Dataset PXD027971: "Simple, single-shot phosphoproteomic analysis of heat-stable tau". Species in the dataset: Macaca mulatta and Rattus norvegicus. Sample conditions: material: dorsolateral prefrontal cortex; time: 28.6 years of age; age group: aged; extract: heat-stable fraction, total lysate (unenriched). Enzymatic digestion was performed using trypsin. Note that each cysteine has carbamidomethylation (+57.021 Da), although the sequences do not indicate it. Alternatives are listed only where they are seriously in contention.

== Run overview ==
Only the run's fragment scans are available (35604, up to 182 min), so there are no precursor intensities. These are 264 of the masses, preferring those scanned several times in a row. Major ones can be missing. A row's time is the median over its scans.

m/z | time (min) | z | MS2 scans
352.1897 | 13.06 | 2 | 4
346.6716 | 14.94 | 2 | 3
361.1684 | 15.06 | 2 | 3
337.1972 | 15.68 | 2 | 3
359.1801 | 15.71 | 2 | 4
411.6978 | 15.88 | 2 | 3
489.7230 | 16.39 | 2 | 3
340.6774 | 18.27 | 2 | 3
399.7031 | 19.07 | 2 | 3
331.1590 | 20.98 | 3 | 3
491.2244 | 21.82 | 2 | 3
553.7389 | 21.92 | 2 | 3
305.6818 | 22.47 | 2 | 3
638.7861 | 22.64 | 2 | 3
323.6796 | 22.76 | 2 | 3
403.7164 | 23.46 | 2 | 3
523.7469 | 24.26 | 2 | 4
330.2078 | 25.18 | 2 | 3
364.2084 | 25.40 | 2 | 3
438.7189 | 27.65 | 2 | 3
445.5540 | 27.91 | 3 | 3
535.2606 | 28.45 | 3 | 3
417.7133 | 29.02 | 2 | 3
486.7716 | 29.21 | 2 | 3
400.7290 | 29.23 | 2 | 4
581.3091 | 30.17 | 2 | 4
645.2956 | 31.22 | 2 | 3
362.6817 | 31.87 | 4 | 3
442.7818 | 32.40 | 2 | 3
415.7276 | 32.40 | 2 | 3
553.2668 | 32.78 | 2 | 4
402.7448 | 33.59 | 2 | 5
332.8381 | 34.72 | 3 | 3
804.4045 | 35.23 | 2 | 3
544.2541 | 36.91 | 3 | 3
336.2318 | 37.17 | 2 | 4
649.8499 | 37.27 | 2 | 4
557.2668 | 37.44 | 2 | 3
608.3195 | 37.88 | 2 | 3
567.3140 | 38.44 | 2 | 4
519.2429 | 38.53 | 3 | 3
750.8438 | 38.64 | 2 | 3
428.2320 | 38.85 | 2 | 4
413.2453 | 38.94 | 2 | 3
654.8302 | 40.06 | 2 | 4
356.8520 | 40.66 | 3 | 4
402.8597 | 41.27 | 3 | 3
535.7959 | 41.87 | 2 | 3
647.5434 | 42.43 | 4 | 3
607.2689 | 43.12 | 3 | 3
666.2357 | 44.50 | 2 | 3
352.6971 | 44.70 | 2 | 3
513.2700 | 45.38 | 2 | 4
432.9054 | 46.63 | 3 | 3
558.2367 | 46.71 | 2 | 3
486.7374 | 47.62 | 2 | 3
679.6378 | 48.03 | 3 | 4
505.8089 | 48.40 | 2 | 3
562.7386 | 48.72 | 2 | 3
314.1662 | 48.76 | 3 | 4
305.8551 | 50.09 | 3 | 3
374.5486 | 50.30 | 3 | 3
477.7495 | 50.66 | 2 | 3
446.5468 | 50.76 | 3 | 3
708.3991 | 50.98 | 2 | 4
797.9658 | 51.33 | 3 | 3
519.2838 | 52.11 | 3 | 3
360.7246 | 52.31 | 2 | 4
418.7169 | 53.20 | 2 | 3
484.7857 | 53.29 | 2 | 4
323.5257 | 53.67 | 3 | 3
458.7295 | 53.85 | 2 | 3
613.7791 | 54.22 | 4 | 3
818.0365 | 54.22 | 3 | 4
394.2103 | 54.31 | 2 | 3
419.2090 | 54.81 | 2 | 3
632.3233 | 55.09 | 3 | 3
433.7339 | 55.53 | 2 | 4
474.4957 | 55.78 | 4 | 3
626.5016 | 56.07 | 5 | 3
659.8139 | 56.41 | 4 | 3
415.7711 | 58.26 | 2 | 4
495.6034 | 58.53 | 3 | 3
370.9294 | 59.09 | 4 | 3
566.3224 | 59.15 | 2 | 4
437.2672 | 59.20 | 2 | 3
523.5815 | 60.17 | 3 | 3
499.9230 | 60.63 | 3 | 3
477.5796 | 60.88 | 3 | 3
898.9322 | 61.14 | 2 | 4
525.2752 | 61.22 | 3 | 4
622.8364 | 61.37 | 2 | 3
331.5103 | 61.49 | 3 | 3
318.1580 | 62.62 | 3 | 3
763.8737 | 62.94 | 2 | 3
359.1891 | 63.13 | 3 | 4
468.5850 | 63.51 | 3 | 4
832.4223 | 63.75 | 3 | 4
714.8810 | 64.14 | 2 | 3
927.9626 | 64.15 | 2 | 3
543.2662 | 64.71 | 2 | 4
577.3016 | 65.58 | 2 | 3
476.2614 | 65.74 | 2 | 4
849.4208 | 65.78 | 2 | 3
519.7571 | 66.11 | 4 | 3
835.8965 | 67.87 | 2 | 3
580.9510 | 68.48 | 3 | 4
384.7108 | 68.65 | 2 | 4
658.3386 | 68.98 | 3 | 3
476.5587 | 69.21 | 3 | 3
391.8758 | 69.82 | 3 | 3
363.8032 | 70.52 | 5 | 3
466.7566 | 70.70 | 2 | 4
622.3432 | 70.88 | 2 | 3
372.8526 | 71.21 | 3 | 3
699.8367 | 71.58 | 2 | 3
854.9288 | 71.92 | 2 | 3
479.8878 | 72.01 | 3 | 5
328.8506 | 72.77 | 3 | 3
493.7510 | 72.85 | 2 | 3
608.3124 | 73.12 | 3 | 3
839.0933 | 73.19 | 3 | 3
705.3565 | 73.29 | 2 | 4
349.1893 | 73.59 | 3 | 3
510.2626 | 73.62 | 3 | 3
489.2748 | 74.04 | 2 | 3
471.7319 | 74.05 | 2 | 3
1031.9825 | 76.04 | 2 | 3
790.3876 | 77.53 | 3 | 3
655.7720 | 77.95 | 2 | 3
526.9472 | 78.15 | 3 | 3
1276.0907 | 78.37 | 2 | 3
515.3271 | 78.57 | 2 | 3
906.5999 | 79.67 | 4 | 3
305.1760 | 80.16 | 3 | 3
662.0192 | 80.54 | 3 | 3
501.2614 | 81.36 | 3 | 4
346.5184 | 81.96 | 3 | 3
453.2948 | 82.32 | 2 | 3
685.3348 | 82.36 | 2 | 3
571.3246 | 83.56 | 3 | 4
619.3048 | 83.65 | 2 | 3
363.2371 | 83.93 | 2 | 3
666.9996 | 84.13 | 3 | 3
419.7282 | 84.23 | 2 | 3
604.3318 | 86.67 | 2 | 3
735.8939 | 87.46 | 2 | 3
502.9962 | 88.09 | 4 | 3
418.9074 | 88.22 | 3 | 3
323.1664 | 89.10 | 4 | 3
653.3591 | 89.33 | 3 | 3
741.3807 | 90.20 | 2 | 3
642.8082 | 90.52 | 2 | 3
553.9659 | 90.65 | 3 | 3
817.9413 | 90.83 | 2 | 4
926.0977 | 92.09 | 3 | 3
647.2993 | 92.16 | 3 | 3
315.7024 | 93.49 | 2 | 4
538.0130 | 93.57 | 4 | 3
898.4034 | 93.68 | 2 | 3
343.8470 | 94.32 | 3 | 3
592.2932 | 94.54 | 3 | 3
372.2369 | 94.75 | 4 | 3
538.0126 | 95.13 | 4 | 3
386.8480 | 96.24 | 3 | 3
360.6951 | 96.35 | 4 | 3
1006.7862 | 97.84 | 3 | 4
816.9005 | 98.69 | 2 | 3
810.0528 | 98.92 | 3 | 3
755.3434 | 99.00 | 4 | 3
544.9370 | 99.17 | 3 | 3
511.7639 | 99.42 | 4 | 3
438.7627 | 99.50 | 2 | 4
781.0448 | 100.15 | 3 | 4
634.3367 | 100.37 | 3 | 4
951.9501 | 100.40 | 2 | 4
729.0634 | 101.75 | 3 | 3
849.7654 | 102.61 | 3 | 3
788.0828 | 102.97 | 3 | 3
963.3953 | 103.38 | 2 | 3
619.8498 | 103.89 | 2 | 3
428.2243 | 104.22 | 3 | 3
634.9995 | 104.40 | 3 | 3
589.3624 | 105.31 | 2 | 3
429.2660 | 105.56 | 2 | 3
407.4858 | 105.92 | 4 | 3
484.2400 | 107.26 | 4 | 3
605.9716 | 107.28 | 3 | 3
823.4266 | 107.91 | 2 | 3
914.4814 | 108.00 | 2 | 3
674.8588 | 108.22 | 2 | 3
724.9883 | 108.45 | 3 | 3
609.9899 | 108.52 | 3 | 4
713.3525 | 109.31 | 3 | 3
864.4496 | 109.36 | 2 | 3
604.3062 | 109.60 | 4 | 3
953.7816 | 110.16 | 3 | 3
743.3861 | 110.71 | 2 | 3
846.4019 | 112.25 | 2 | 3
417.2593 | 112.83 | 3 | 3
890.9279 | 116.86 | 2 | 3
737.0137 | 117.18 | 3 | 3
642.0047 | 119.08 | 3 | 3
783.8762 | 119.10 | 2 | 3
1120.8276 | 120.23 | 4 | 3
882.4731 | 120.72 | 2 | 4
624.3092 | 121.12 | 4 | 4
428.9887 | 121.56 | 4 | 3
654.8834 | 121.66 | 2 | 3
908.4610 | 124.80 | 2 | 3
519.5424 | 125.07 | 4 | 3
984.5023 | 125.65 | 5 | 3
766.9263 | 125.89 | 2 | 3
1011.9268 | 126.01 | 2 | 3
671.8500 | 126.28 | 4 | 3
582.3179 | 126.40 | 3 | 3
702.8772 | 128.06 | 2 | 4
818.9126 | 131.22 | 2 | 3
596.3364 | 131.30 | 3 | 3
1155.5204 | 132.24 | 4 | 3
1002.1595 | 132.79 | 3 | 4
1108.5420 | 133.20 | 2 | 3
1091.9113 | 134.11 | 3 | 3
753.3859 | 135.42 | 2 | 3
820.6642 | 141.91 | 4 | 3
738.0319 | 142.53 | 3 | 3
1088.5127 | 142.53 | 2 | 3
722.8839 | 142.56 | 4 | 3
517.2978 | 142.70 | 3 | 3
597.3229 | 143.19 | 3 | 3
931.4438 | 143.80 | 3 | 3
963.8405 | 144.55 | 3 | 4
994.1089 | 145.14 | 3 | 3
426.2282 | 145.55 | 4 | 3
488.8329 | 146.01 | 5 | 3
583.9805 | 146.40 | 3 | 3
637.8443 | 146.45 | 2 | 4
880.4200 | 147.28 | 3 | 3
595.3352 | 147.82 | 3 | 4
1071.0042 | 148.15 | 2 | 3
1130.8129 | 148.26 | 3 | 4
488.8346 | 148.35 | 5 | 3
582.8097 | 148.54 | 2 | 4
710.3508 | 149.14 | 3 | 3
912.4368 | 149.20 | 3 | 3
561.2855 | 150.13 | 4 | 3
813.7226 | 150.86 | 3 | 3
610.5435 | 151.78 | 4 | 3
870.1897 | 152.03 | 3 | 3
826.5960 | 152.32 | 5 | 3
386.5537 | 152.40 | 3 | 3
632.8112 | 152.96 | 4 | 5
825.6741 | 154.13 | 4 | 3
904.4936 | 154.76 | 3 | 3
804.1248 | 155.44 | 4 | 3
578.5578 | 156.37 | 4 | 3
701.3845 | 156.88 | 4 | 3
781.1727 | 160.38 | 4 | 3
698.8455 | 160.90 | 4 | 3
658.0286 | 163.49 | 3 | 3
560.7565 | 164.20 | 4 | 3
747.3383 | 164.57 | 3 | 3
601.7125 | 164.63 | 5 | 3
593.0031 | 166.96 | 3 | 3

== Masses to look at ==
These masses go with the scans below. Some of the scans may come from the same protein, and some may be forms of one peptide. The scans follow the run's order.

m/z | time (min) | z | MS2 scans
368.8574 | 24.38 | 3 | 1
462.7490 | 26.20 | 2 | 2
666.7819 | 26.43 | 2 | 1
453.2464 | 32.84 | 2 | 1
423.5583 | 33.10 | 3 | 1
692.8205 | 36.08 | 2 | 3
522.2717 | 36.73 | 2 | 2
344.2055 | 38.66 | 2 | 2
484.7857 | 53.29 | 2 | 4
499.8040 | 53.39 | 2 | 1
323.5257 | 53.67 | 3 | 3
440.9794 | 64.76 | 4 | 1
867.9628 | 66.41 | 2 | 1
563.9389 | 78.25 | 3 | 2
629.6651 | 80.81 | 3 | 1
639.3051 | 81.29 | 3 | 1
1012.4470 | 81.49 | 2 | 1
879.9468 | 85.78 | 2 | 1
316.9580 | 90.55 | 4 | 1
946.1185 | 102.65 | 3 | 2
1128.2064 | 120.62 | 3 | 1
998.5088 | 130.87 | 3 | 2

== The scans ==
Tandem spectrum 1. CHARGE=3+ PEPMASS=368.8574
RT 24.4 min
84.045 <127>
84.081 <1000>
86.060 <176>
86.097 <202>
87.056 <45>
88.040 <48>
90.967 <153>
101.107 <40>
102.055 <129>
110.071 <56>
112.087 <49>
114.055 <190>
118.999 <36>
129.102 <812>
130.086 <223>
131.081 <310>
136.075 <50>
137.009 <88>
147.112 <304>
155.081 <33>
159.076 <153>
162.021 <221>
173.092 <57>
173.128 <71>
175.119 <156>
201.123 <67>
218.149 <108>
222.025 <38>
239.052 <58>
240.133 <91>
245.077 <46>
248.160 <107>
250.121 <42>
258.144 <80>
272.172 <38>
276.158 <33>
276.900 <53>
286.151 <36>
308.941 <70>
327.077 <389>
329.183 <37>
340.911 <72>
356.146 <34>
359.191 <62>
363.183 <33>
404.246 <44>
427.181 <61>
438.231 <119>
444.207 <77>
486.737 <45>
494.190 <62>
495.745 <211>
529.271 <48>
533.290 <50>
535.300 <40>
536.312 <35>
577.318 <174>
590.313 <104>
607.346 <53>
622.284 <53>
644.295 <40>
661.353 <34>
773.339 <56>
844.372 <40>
Match: KEDAAGEKEK
Conf.: very high, 99%
From: Ankyrin 2 (ANK2, F7H4E8)
Annotation:
147.112: y1
276.158: y2
404.246: y3
533.290: y4
590.313: y5
661.353: y6
258.144: b2
444.207: b4
129.102: y1-18
130.086: y1-17
240.133: b2-18
356.146: b3-17
427.181: b4-17
101.107: a1
363.183: prec-17(3+)
84.045: E-18 immonium
84.081: K-17 immonium
88.040: D immonium
102.055: E immonium

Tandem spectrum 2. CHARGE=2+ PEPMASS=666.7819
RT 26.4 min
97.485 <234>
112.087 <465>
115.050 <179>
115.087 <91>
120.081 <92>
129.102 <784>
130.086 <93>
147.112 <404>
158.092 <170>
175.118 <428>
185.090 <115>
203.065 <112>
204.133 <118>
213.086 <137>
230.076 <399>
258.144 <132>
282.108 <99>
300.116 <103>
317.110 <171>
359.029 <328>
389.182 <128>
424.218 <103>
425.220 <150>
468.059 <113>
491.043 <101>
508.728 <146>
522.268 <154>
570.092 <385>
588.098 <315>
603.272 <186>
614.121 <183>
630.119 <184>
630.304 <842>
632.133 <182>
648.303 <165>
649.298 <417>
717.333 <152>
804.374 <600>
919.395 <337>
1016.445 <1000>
Match: GGDSPDSSPEEQK
Conf.: very high, 99%
From: Ankyrin 2 (ANK2, F7H4E8)
Annotation:
147.112: y1
630.304: y5
717.333: y6
804.374: y7
919.395: y8
1016.445: y9
508.728: y9(2+)
115.050: b2
230.076: b3
317.110: b4
129.102: y1-18
130.086: y1-17
258.144: y2-17
185.090: internal SP
203.065: internal DS
213.086: internal PD
282.108: internal DSP-18
300.116: internal DSP

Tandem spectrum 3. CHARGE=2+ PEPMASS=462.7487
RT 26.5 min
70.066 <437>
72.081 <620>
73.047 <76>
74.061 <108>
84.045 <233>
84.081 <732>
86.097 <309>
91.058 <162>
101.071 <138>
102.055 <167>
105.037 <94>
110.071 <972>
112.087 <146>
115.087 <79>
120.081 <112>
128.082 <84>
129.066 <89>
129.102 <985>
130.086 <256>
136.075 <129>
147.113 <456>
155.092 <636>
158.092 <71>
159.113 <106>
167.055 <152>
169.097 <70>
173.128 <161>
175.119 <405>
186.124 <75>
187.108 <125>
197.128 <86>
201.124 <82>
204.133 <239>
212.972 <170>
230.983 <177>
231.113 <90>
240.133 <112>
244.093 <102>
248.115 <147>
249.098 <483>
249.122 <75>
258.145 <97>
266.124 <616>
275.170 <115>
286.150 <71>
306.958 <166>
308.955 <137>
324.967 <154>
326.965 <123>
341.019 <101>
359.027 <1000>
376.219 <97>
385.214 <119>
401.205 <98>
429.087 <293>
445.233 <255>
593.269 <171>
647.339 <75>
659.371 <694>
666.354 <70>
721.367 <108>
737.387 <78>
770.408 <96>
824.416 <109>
Match: HQPVSTAGK
Conf.: very high, 99%
From: Ankyrin 2 (ANK2, F7H4E8)
Annotation:
147.113: y1
204.133: y2
275.170: y3
376.219: y4
659.371: y7
266.124: b2
721.367: b7
129.102: y1-18
130.086: y1-17
186.124: y2-18
187.108: y2-17
258.145: y3-17
770.408: y8-17
385.214: y8-18(2+)
248.115: b2-18
249.098: b2-17
129.066: internal AG
197.128: internal PV
70.066: P immonium
72.081: V immonium
74.061: T immonium
84.045: Q-17 immonium
84.081: K-17 immonium
101.071: Q immonium
110.071: H immonium

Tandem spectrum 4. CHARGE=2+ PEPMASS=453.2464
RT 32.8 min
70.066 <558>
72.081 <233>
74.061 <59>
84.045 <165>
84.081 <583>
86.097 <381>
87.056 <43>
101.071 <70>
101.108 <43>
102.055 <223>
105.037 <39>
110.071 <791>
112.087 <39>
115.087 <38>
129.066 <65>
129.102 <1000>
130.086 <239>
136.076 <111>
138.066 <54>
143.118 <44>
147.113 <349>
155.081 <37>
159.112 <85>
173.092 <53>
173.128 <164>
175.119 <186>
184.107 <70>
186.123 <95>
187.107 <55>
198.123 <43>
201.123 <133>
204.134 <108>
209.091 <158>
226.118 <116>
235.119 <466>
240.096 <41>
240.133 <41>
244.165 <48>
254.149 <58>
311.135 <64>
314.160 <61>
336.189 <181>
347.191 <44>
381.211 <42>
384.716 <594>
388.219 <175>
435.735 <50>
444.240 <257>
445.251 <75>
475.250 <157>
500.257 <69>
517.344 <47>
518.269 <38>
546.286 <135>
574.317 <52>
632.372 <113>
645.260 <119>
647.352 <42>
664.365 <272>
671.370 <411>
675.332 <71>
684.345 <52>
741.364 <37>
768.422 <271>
Match: HPPVSPSGK
Conf.: very high, 99%
From: Ankyrin 2 (ANK2, F7H4E8)
Annotation:
147.113: y1
204.134: y2
388.219: y4
475.250: y5
574.317: y6
671.370: y7
336.189: y7(2+)
768.422: y8
384.716: y8(2+)
235.119: b2
518.269: b5
129.102: y1-18
130.086: y1-17
186.123: y2-18
187.107: y2-17
314.160: b3-18
500.257: b5-18
684.345: b7-18
741.364: b8-18
444.240: prec-18(2+)
381.211: internal PPVS
70.066: P immonium
72.081: V immonium
84.081: K-17 immonium
101.108: K immonium
110.071: H immonium

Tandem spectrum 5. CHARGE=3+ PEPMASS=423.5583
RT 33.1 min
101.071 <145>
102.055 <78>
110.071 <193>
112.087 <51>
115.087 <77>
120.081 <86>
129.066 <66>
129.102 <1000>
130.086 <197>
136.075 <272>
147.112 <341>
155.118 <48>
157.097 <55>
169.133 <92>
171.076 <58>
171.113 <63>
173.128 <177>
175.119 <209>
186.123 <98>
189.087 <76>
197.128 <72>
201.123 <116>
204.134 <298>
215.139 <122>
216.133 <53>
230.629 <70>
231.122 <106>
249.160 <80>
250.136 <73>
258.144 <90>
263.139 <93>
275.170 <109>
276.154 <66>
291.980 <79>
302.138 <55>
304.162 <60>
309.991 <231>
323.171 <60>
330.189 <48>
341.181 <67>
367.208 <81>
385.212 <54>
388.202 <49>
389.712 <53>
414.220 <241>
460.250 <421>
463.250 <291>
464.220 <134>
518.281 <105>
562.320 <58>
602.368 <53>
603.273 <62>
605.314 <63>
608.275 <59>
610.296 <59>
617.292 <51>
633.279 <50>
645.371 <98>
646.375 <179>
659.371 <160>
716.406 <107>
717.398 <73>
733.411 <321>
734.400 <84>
Compared with scan 3, the neutral mass is about 344.17 Da heavier. Shared peaks include that scan's y1, y2, y3 and y7. Moved by the same mass: that scan's b2 to 610.296 (b5 here).
Match: TDKHQPVSTAGK
Conf.: very high, 99%
From: Ankyrin 2 (ANK2, F7H4E8)
Annotation:
147.112: y1
204.134: y2
275.170: y3
463.250: y5
562.320: y6
659.371: y7
330.189: y7(2+)
610.296: b5
129.102: y1-18
130.086: y1-17
186.123: y2-18
258.144: y3-17
385.212: y8-18(2+)
518.281: y10-17(2+)
464.220: b4-18
189.087: a2
101.071: Q immonium
110.071: H immonium

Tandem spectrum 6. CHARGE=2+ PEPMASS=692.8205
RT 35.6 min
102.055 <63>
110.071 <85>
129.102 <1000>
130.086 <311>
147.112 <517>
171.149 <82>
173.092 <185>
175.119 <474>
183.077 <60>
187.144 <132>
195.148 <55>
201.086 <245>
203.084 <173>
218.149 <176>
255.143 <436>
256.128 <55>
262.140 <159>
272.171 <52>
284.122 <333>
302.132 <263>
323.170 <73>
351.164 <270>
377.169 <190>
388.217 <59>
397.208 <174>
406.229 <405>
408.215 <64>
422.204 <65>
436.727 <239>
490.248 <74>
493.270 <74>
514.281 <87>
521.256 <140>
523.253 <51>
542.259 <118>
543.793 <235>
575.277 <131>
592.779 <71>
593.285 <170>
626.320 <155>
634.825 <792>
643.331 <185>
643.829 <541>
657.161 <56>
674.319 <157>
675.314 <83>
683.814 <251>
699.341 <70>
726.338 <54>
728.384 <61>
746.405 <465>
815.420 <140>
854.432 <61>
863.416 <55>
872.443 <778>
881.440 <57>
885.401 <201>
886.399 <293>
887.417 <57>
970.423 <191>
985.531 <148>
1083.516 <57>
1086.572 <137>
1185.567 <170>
Match: EATLGS(ph)PKDTSAK
Conf.: very high, 99%
From: Ankyrin 2 (ANK2, F7H4E8)
Annotation:
147.112: y1
218.149: y2
406.229: y4
521.256: y5
746.405: y7
970.423: y9
1083.516: y10
542.259: y10(2+)
592.779: y11(2+)
201.086: b2
302.132: b3
129.102: y1-18
130.086: y1-17
388.217: y4-18
728.384: y7-18
815.420: y8-98
408.215: y8-98(2+)
872.443: y9-98
436.727: y9-98(2+)
985.531: y10-98
493.270: y10-98(2+)
1086.572: y11-98
543.793: y11-98(2+)
183.077: b2-18
284.122: b3-18
397.208: b4-18
881.440: b9-98
102.055: a1
173.092: a2
643.829: prec-98(2+)
683.814: prec-18(2+)

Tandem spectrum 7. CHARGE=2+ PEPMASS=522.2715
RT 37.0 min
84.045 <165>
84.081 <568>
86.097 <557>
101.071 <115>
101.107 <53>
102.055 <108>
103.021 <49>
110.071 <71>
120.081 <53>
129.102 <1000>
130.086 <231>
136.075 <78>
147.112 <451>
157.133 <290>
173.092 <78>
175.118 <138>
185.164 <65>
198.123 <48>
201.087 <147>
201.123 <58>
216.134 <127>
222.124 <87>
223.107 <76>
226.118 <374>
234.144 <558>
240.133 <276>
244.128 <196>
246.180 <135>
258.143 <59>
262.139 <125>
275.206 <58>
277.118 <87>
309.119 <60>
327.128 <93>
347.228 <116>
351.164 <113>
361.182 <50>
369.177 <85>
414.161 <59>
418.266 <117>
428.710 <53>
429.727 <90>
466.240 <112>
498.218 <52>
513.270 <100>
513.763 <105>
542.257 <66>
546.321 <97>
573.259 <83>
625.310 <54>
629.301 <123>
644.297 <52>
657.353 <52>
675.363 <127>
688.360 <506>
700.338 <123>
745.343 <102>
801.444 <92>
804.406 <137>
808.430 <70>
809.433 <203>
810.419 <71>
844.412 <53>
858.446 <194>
Match: (pyro)-QKEEQALSK
Conf.: very high, 99%
From: Ankyrin 2 (ANK2, F7H4E8)
Annotation:
147.112: y1
234.144: y2
347.228: y3
418.266: y4
546.321: y5
675.363: y6
804.406: y7
240.133: b2
369.177: b3
498.218: b4
129.102: y1-18
130.086: y1-17
216.134: y2-18
201.123: y4-17(2+)
657.353: y6-18
222.124: b2-18
223.107: b2-17
351.164: b3-18
84.045: a1
513.270: prec-18(2+)
84.081: K-17 immonium
86.097: L/I immonium
101.071: Q immonium
101.107: K immonium
102.055: E immonium

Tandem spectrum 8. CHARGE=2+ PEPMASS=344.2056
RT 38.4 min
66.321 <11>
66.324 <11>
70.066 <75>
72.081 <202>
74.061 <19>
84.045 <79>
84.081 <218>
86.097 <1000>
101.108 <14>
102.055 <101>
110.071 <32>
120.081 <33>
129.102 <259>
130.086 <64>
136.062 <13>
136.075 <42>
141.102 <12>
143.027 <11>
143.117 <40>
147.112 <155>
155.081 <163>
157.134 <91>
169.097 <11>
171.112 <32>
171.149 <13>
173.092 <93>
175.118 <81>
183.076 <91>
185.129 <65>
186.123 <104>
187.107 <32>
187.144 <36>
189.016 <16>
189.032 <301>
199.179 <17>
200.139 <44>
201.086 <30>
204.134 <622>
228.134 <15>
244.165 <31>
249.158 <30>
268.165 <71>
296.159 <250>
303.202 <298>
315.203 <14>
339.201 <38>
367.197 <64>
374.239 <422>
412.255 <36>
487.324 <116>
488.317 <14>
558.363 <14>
Match: EALAVGK
Conf.: very high, 99%
From: Ankyrin 2 (ANK2, F7H4E8)
Annotation:
147.112: y1
204.134: y2
303.202: y3
374.239: y4
487.324: y5
244.165: y5(2+)
558.363: y6
201.086: b2
129.102: y1-18
130.086: y1-17
186.123: y2-18
187.107: y2-17
183.076: b2-18
296.159: b3-18
367.197: b4-18
102.055: a1
173.092: a2
143.117: internal AV-28
157.134: internal AL-28
171.112: internal AV
185.129: internal AL
228.134: internal AVG
72.081: V immonium
84.045: E-18 immonium
84.081: K-17 immonium
86.097: L/I immonium
101.108: K immonium

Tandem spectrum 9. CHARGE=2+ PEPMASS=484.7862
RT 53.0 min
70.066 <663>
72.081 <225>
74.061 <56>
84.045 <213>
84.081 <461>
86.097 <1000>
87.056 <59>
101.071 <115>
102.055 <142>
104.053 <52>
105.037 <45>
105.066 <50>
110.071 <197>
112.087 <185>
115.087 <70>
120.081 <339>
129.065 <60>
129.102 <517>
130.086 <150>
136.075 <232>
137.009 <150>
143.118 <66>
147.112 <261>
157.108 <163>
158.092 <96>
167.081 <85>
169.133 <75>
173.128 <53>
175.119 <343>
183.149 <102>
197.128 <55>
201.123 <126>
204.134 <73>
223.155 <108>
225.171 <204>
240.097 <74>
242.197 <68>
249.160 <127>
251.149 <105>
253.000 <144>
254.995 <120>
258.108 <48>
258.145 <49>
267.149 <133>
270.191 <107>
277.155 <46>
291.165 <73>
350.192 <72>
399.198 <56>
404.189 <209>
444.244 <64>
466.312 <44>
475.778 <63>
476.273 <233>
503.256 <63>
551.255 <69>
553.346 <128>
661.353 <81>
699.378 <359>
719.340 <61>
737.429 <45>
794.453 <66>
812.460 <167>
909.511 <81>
Match: RLPVSPSGR
Conf.: very high, 99%
From: Ankyrin 2 (ANK2, F7H4E8)
Annotation:
175.119: y1
503.256: y5
699.378: y7
350.192: y7(2+)
812.460: y8
270.191: b2
466.312: b4
553.346: b5
737.429: b7
794.453: b8
157.108: y1-18
158.092: y1-17
399.198: y4-17
242.197: a2
475.778: prec-18(2+)
476.273: prec-17(2+)
70.066: P immonium
72.081: V immonium
86.097: L/I immonium
112.087: R-17 immonium

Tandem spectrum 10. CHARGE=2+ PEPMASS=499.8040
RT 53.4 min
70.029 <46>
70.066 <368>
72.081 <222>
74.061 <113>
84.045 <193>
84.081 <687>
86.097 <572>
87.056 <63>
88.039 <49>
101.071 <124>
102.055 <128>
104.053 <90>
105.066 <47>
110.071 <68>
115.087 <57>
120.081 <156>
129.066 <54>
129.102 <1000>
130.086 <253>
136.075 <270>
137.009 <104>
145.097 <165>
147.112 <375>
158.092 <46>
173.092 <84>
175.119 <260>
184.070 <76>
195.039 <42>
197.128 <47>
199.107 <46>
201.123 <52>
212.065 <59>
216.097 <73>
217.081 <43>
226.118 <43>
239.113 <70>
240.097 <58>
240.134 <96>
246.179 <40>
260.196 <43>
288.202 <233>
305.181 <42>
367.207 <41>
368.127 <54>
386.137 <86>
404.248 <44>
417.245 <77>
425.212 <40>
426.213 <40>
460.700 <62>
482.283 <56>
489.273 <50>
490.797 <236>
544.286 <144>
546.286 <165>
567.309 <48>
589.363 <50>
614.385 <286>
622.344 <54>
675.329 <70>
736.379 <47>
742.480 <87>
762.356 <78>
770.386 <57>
Match: QQKPSLGIK
Conf.: very high, 98%
From: Ankyrin 2 (ANK2, F7H4E8)
Annotation:
147.112: y1
260.196: y2
614.385: y6
742.480: y7
129.102: y1-18
130.086: y1-17
239.113: b2-18
240.097: b2-17
367.207: b3-18
101.071: a1
490.797: prec-18(2+)
70.066: P immonium
84.045: Q-17 immonium
84.081: K-17 immonium
86.097: L/I immonium

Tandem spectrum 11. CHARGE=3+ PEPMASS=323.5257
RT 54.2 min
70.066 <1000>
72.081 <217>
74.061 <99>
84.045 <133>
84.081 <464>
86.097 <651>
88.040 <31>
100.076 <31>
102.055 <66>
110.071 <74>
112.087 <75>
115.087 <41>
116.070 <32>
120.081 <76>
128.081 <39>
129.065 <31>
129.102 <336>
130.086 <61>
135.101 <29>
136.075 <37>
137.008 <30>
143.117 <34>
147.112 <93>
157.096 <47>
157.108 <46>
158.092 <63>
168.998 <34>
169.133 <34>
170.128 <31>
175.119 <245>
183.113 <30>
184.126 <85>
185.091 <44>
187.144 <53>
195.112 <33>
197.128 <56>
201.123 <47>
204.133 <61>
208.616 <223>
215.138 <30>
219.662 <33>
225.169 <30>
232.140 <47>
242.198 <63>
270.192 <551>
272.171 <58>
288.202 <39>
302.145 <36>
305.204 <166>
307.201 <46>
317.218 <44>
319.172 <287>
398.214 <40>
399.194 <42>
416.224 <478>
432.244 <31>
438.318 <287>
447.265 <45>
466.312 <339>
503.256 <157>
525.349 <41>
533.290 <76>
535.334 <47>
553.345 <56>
The same neutral mass as scan 9, at another charge. The peaks in common include scan 9's b2, b4, b5, y1 and y5.
Match: RLPVSPSGR
Conf.: very high, 99%
From: Ankyrin 2 (ANK2, F7H4E8)
Annotation:
175.119: y1
232.140: y2
319.172: y3
416.224: y4
208.616: y4(2+)
503.256: y5
270.192: b2
184.126: b3(2+)
466.312: b4
553.345: b5
157.108: y1-18
158.092: y1-17
302.145: y3-17
398.214: y4-18
399.194: y4-17
535.334: b5-18
242.198: a2
438.318: a4
525.349: a5
157.096: internal SP-28
169.133: internal PV-28
185.091: internal SP
197.128: internal PV
70.066: P immonium
72.081: V immonium
86.097: L/I immonium
112.087: R-17 immonium

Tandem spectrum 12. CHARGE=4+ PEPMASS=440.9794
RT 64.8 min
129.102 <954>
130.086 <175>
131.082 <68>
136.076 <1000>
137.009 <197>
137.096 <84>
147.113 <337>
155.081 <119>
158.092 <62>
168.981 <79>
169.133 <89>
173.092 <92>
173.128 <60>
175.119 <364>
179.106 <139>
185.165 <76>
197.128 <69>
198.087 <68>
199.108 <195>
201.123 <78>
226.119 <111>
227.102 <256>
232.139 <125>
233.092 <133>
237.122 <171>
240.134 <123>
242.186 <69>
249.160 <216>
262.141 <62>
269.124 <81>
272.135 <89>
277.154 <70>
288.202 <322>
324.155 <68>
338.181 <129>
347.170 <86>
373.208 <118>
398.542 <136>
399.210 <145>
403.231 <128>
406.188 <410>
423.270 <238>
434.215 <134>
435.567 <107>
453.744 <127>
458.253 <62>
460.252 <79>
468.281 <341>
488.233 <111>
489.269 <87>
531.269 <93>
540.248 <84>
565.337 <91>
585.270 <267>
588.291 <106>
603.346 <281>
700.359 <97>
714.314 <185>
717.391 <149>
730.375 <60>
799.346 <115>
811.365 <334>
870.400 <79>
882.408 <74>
Match: KIPEPVQSAPEGESHR
Conf.: very high, 99%
From: Ankyrin 2 (ANK2, F7H4E8)
Annotation:
175.119: y1
399.210: y3
585.270: y5
714.314: y6
811.365: y7
406.188: y7(2+)
882.408: y8
242.186: b2
468.281: b4
565.337: b5
158.092: y1-17
540.248: y10-18(2+)
324.155: internal PEP

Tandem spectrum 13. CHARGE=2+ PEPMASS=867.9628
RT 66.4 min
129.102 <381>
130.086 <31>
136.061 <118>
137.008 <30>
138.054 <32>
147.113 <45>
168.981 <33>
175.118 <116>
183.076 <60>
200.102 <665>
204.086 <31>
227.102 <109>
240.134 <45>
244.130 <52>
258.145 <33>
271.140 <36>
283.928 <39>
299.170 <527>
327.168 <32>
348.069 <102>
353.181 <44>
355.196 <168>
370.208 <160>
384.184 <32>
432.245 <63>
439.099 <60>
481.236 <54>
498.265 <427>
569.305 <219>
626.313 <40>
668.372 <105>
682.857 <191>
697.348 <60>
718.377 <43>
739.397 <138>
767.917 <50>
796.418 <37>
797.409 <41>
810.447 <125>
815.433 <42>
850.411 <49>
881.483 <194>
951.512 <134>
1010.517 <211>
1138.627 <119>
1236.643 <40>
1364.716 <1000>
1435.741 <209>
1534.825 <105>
Match: AQVAPEKEAAAVAPPER isolated at M+1
Conf.: very high, 99%
From: Protein phosphatase 1 regulatory subunit 9B (PPP1R9B, F7G993)
Annotation:
175.118: y1
498.265: y4
569.305: y5
668.372: y6
739.397: y7
810.447: y8
881.483: y9
1010.517: y10
1138.627: y11
1364.716: y13
682.857: y13(2+)
1435.741: y14
718.377: y14(2+)
1534.825: y15
767.917: y15(2+)
200.102: b2
299.170: b3
370.208: b4
1236.643: b13
384.184: y3-17
481.236: y4-17
432.245: y9-18(2+)
183.076: b2-17
353.181: b4-17
227.102: internal PE
240.134: internal EK-18
258.145: internal EK
355.196: internal PEK
626.313: internal PEKEAA

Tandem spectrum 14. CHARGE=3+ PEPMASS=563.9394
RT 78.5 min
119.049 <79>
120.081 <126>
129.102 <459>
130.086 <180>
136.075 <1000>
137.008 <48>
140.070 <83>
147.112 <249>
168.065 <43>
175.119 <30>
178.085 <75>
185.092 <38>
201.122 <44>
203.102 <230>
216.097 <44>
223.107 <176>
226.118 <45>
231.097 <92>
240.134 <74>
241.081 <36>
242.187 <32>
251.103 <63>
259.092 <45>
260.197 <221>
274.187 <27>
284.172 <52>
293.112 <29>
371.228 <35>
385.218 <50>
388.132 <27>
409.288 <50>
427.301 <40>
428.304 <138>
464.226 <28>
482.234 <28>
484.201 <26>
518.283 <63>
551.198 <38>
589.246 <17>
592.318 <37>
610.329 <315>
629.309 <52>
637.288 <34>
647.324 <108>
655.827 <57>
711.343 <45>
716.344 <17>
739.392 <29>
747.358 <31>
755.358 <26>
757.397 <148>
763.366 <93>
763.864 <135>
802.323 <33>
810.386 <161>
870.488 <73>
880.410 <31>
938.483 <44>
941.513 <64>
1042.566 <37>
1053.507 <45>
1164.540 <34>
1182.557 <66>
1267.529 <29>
Match: TEGDSSATALFPQTHK
Conf.: very high, 99%
From: Ankyrin 2 (ANK2, F7H4E8)
Annotation:
147.112: y1
284.172: y2
385.218: y3
610.329: y5
757.397: y6
870.488: y7
941.513: y8
1042.566: y9
231.097: b2
129.102: y1-18
130.086: y1-17
592.318: y5-18
739.392: y6-18
802.323: b9-18
203.102: a2
464.226: internal PQTH
120.081: F immonium
Likely co-fragmented peptide: YSQKEDKYEEEIK, charge 3, m/z 563.61; its peaks: b2 251.103, y2 260.197, y4 518.283, y5 647.324, y6 810.386, y7 938.483, y8 1053.507, y9 1182.557

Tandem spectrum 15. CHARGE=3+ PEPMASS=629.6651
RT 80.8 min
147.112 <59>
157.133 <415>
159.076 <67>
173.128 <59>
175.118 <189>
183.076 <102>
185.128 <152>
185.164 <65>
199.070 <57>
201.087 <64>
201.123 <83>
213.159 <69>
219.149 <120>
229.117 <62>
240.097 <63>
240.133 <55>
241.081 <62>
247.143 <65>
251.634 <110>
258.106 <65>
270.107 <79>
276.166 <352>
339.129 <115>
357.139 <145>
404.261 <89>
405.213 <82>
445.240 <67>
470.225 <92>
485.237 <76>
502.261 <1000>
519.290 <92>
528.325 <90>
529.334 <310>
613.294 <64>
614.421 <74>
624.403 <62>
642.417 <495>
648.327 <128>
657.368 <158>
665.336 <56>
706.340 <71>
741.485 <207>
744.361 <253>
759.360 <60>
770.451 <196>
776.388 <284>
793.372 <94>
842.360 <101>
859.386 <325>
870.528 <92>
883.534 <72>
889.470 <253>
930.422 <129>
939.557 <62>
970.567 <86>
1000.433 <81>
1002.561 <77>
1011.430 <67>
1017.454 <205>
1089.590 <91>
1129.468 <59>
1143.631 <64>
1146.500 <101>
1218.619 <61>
Match: KTSLVIVESADNQPETR
Conf.: very high, 99%
From: Ankyrin 2 (ANK2, F7H4E8)
Annotation:
175.118: y1
276.166: y2
502.261: y4
251.634: y4(2+)
744.361: y6
859.386: y7
930.422: y8
1017.454: y9
1146.500: y10
529.334: b5
642.417: b6
741.485: b7
870.528: b8
1143.631: b11
485.237: y4-17
613.294: y5-17
842.360: y7-17
1000.433: y9-17
1129.468: y10-17
624.403: b6-18
939.557: b9-18
614.421: a6
159.076: internal SA
173.128: internal SL-28
185.164: internal LV-28
201.123: internal SL
213.159: internal LV
229.117: internal VE

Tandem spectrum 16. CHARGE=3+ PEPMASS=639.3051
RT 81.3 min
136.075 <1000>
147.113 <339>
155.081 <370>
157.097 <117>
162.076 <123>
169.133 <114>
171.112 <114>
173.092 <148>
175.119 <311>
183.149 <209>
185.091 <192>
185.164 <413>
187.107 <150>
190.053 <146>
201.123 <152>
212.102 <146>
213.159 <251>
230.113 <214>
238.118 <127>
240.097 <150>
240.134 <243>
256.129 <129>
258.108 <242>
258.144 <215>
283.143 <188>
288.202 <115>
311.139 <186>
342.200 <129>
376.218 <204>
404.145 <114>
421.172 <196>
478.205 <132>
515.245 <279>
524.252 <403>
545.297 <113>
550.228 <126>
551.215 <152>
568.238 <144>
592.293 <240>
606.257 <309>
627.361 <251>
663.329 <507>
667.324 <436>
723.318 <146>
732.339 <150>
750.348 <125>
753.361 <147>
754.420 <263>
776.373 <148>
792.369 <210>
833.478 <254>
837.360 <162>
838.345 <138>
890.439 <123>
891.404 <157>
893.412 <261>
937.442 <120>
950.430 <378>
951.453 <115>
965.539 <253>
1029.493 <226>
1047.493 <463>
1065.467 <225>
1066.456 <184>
Match: QEYFVTTPGTEASETQK
Conf.: very high, 99%
From: Ankyrin 2 (ANK2, F7H4E8)
Annotation:
147.113: y1
376.218: y3
592.293: y5
663.329: y6
792.369: y7
893.412: y8
1047.493: y10
524.252: y10(2+)
258.108: b2
421.172: b3
568.238: b4
258.144: y2-17
515.245: y10-18(2+)
240.097: b2-18
404.145: b3-17
550.228: b4-18
551.215: b4-17
750.348: b6-18
230.113: a2
155.081: internal PG
201.123: internal VT
238.118: internal TPG-18
256.129: internal TPG
283.143: internal YF-28
311.139: internal YF
136.075: Y immonium

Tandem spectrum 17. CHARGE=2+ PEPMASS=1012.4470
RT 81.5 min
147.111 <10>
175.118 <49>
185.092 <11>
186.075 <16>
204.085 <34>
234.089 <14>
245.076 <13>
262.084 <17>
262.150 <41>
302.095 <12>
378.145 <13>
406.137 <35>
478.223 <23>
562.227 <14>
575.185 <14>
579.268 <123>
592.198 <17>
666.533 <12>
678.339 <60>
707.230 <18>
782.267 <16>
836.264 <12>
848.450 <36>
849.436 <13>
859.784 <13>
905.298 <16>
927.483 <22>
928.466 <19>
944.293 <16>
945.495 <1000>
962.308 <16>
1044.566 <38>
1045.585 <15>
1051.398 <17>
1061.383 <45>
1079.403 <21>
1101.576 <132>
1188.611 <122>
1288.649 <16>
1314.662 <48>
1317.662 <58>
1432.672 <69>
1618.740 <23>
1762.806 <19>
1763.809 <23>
Match: CTGSGEDESGVPGLVTSESR
Conf.: very high, 99%
From: Ankyrin 2 (ANK2, F7H4E8)
Annotation:
175.118: y1
262.150: y2
478.223: y4
579.268: y5
678.339: y6
848.450: y8
945.495: y9
1044.566: y10
1101.576: y11
1188.611: y12
1317.662: y13
1432.672: y14
1618.740: y16
1762.806: y18
262.084: b2
406.137: b4
592.198: b6
707.230: b7
836.264: b8
1079.403: b11
927.483: y9-18
928.466: y9-17
905.298: b9-18
962.308: b10-18
1061.383: b11-18
234.089: a2
378.145: a4
1051.398: a11
245.076: internal ED
302.095: internal GED
1763.809: y18+i

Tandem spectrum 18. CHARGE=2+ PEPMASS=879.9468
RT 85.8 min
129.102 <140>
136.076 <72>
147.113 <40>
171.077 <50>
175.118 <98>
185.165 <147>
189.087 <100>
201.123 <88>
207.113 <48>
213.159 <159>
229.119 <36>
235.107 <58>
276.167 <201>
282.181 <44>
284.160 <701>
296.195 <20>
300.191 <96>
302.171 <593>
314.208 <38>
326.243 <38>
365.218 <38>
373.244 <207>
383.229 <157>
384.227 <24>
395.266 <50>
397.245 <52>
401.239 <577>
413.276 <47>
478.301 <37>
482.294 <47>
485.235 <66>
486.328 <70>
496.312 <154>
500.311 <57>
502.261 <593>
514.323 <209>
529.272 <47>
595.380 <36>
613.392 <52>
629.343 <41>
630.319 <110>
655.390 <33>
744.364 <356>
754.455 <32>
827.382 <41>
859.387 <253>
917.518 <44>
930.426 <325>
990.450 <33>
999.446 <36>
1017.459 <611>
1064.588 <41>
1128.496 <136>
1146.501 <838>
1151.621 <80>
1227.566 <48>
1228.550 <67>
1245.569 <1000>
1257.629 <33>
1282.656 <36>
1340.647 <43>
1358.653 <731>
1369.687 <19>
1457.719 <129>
Against scan 15, the neutral mass is about 128.09 Da lighter. The peaks in common include scan 15's y1, y2, y4, y6, y7, y8, y9 and y10. Shifted by that mass: scan 15's b5 to 401.239 (b4 here), b6 to 514.323 (b5 here), b7 to 613.392 (b6 here).
Match: TSLVIVESADNQPETR
Conf.: very high, 99%
From: Ankyrin 2 (ANK2, F7H4E8)
Annotation:
175.118: y1
276.167: y2
502.261: y4
630.319: y5
744.364: y6
859.387: y7
930.426: y8
1017.459: y9
1146.501: y10
1245.569: y11
1358.653: y12
1457.719: y13
189.087: b2
302.171: b3
401.239: b4
514.323: b5
613.392: b6
1257.629: b12
485.235: y4-17
999.446: y9-18
1128.496: y10-18
1227.566: y11-18
1228.550: y11-17
1340.647: y12-18
171.077: b2-18
284.160: b3-18
383.229: b4-18
496.312: b5-18
595.380: b6-18
373.244: a4
486.328: a5
185.165: internal LV-28
201.123: internal SL
213.159: internal LV
229.119: internal VE
282.181: internal SLV-18
300.191: internal SLV
326.243: internal LVI
413.276: internal SLVI

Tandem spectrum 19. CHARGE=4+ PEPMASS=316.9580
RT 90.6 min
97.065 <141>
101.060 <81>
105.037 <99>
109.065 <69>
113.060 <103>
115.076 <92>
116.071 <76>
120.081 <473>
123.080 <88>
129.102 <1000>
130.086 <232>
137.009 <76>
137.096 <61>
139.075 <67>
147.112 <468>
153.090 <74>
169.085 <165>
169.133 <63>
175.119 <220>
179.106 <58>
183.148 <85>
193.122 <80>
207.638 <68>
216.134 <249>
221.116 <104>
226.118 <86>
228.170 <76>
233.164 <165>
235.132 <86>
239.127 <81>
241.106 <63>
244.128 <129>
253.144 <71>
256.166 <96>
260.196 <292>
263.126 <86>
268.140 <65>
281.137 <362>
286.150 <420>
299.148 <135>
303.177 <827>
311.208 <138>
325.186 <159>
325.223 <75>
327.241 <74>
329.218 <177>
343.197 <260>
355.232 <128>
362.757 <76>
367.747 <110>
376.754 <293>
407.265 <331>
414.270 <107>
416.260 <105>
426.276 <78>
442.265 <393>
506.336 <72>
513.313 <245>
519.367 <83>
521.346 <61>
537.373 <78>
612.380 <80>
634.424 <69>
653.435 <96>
Match: SKLPVKVPLQR
Conf.: very high, 99%
From: Ankyrin 2 (ANK2, F7H4E8)
Annotation:
175.119: y1
303.177: y2
416.260: y3
513.313: y4
612.380: y5
216.134: b2
329.218: b3
653.435: b6
376.754: b7(2+)
286.150: y2-17
311.208: b3-18
367.747: b7-18(2+)
325.223: internal PVK
327.241: internal VKV
521.346: internal PVKVP
634.424: internal PVKVPL

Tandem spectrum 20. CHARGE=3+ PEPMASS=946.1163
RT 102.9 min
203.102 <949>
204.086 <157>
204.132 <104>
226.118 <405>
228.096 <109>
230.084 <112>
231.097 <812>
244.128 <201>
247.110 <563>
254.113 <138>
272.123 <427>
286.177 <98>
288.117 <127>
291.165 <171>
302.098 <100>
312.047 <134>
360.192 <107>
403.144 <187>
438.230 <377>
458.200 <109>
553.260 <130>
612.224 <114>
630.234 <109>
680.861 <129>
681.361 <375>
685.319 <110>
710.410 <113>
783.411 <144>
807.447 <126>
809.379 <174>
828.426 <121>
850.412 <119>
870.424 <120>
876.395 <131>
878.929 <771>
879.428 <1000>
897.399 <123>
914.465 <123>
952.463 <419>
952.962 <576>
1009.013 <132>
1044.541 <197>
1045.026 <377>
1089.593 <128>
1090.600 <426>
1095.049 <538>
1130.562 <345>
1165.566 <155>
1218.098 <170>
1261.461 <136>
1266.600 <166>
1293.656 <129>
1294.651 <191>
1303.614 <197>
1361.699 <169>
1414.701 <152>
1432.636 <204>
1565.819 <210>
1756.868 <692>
Compared with scan 14, this peptide measures about 1146.53 Da heavier. Recurring here: that scan's b2. Moved by the same mass: that scan's y1 to 1293.656 (y11 here), y5 to 1756.868 (y15 here).
Match: TEGDSSATALFPQTHKEQVQQDFSGK
Conf.: very high, 99%
From: Ankyrin 2 (ANK2, F7H4E8)
Annotation:
204.132: y2
291.165: y3
438.230: y4
553.260: y5
809.379: y7
1165.566: y10
1293.656: y11
1756.868: y15
878.929: y15(2+)
952.463: y16(2+)
1009.013: y17(2+)
1044.541: y18(2+)
1095.049: y19(2+)
1130.562: y20(2+)
850.412: y23(3+)
1303.614: y24(2+)
231.097: b2
288.117: b3
403.144: b4
870.424: y15-17(2+)
1266.600: y23-17(2+)
630.234: b7-18
203.102: a2
226.118: internal PQ
244.128: internal ATA
286.177: internal TAL
302.098: internal EGD
879.428: y15(2+)+i
952.962: y16(2+)+i
1294.651: y11+i

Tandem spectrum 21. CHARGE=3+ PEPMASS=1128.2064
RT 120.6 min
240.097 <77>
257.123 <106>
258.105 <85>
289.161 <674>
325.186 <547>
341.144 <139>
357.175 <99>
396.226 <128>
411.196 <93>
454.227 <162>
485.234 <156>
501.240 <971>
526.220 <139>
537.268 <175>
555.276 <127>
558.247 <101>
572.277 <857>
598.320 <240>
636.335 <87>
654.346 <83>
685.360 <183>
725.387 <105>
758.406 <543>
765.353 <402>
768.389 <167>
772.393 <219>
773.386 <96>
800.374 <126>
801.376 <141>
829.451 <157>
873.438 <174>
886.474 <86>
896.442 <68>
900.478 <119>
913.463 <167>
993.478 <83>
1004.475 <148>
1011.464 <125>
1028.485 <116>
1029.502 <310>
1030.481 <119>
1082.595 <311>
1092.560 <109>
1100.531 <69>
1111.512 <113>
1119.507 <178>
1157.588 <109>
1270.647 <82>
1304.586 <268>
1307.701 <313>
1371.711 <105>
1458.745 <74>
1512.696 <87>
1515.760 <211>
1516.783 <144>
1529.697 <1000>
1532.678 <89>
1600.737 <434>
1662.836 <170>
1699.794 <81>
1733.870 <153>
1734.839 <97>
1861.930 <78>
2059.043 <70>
Match: VEQQLSDLDTPVQETVAPQGQDMTSIAPDNR
Conf.: very high, 99%
From: Ankyrin 2 (ANK2, F7H4E8)
Annotation:
289.161: y2
501.240: y4
572.277: y5
772.393: y7
873.438: y8
1004.475: y9
1119.507: y10
1304.586: y12
1529.697: y14
765.353: y14(2+)
1600.737: y15
1699.794: y16
357.175: b3
485.234: b4
598.320: b5
800.374: b7
913.463: b8
1028.485: b9
896.442: b8-17
1011.464: b9-17
240.097: internal EQ-18
257.123: internal QQ
258.105: internal EQ
325.186: internal PVQ
396.226: internal VAPQ
411.196: internal PQGQ
454.227: internal PVQE
526.220: internal PQGQD
555.276: internal PVQET
654.346: internal PVQETV

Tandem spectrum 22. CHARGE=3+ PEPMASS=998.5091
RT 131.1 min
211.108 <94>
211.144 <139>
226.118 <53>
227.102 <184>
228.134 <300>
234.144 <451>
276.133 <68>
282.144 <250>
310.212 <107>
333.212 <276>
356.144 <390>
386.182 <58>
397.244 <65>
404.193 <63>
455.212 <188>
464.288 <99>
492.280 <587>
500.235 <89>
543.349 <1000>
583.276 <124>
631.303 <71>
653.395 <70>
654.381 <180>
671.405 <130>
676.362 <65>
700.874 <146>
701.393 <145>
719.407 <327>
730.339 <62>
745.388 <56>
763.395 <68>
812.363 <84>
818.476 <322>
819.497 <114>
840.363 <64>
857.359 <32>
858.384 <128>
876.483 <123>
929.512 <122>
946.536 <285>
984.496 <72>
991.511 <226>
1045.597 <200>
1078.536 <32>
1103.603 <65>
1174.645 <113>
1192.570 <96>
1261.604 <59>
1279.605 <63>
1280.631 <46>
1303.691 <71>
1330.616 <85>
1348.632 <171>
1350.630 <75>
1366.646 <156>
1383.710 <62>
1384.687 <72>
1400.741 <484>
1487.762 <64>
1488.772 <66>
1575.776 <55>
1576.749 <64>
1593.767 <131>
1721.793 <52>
Match: VQPPSPLPSSIDSNSSPEEVQFQPIVSK
Conf.: very high, 99%
From: Ankyrin 2 (ANK2, F7H4E8)
Annotation:
234.144: y2
333.212: y3
543.349: y5
671.405: y6
818.476: y7
946.536: y8
1045.597: y9
1174.645: y10
1303.691: y11
1400.741: y12
700.874: y12(2+)
1487.762: y13
1383.710: y26(2+)
228.134: b2
719.407: b7
1103.603: b11
1593.767: b16
653.395: y6-18
654.381: y6-17
929.512: y8-17
211.108: b2-17
701.393: b7-18
1575.776: b16-18
1576.749: b16-17
211.144: internal PL
226.118: internal QP
227.102: internal PE
276.133: internal QF
282.144: internal PPS
310.212: internal PIV
356.144: internal PEE
397.244: internal PIVS
404.193: internal QFQ
455.212: internal PEEV
492.280: internal PPSPL
500.235: internal PSSID
730.339: internal PEEVQF
1488.772: y13+i

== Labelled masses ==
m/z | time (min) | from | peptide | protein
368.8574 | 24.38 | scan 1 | KEDAAGEKEK | ANK2
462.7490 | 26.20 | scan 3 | HQPVSTAGK | ANK2
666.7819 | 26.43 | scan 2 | GGDSPDSSPEEQK | ANK2
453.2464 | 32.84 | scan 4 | HPPVSPSGK | ANK2
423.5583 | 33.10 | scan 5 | TDKHQPVSTAGK | ANK2
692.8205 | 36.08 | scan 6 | EATLGS(ph)PKDTSAK | ANK2
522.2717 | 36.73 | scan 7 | (pyro)-QKEEQALSK | ANK2
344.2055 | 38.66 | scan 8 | EALAVGK | ANK2
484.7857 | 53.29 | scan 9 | RLPVSPSGR | ANK2
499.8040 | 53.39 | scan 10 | QQKPSLGIK | ANK2
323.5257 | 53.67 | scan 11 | RLPVSPSGR | ANK2
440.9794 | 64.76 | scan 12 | KIPEPVQSAPEGESHR | ANK2
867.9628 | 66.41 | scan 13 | AQVAPEKEAAAVAPPER isolated at M+1 | PPP1R9B
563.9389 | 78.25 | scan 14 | TEGDSSATALFPQTHK | ANK2
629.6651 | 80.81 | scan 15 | KTSLVIVESADNQPETR | ANK2
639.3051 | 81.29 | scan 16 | QEYFVTTPGTEASETQK | ANK2
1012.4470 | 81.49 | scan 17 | CTGSGEDESGVPGLVTSESR | ANK2
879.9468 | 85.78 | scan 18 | TSLVIVESADNQPETR | ANK2
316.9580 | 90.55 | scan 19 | SKLPVKVPLQR | ANK2
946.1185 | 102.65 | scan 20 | TEGDSSATALFPQTHKEQVQQDFSGK | ANK2
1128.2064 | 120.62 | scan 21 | VEQQLSDLDTPVQETVAPQGQDMTSIAPDNR | ANK2
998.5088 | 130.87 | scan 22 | VQPPSPLPSSIDSNSSPEEVQFQPIVSK | ANK2

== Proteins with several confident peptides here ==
- Scans 1, 2, 3, 4, 5, 6, 7, 8, 9, 10, 11, 12, 14, 15, 16, 17, 18, 19, 20, 21 and 22: 20 peptides of Ankyrin 2 (ANK2, F7H4E8). These scans cover residues 1663-1669, 1689-1697, 1897-1905, 1932-1952, 2073-2082, 2087-2102, 2306-2318, 2635-2654, 2685-2712, 3266-3278, 3342-3383, 3689-3697, 3727-3752, 3766-3782 and 3839-3855 of its 4045 residues.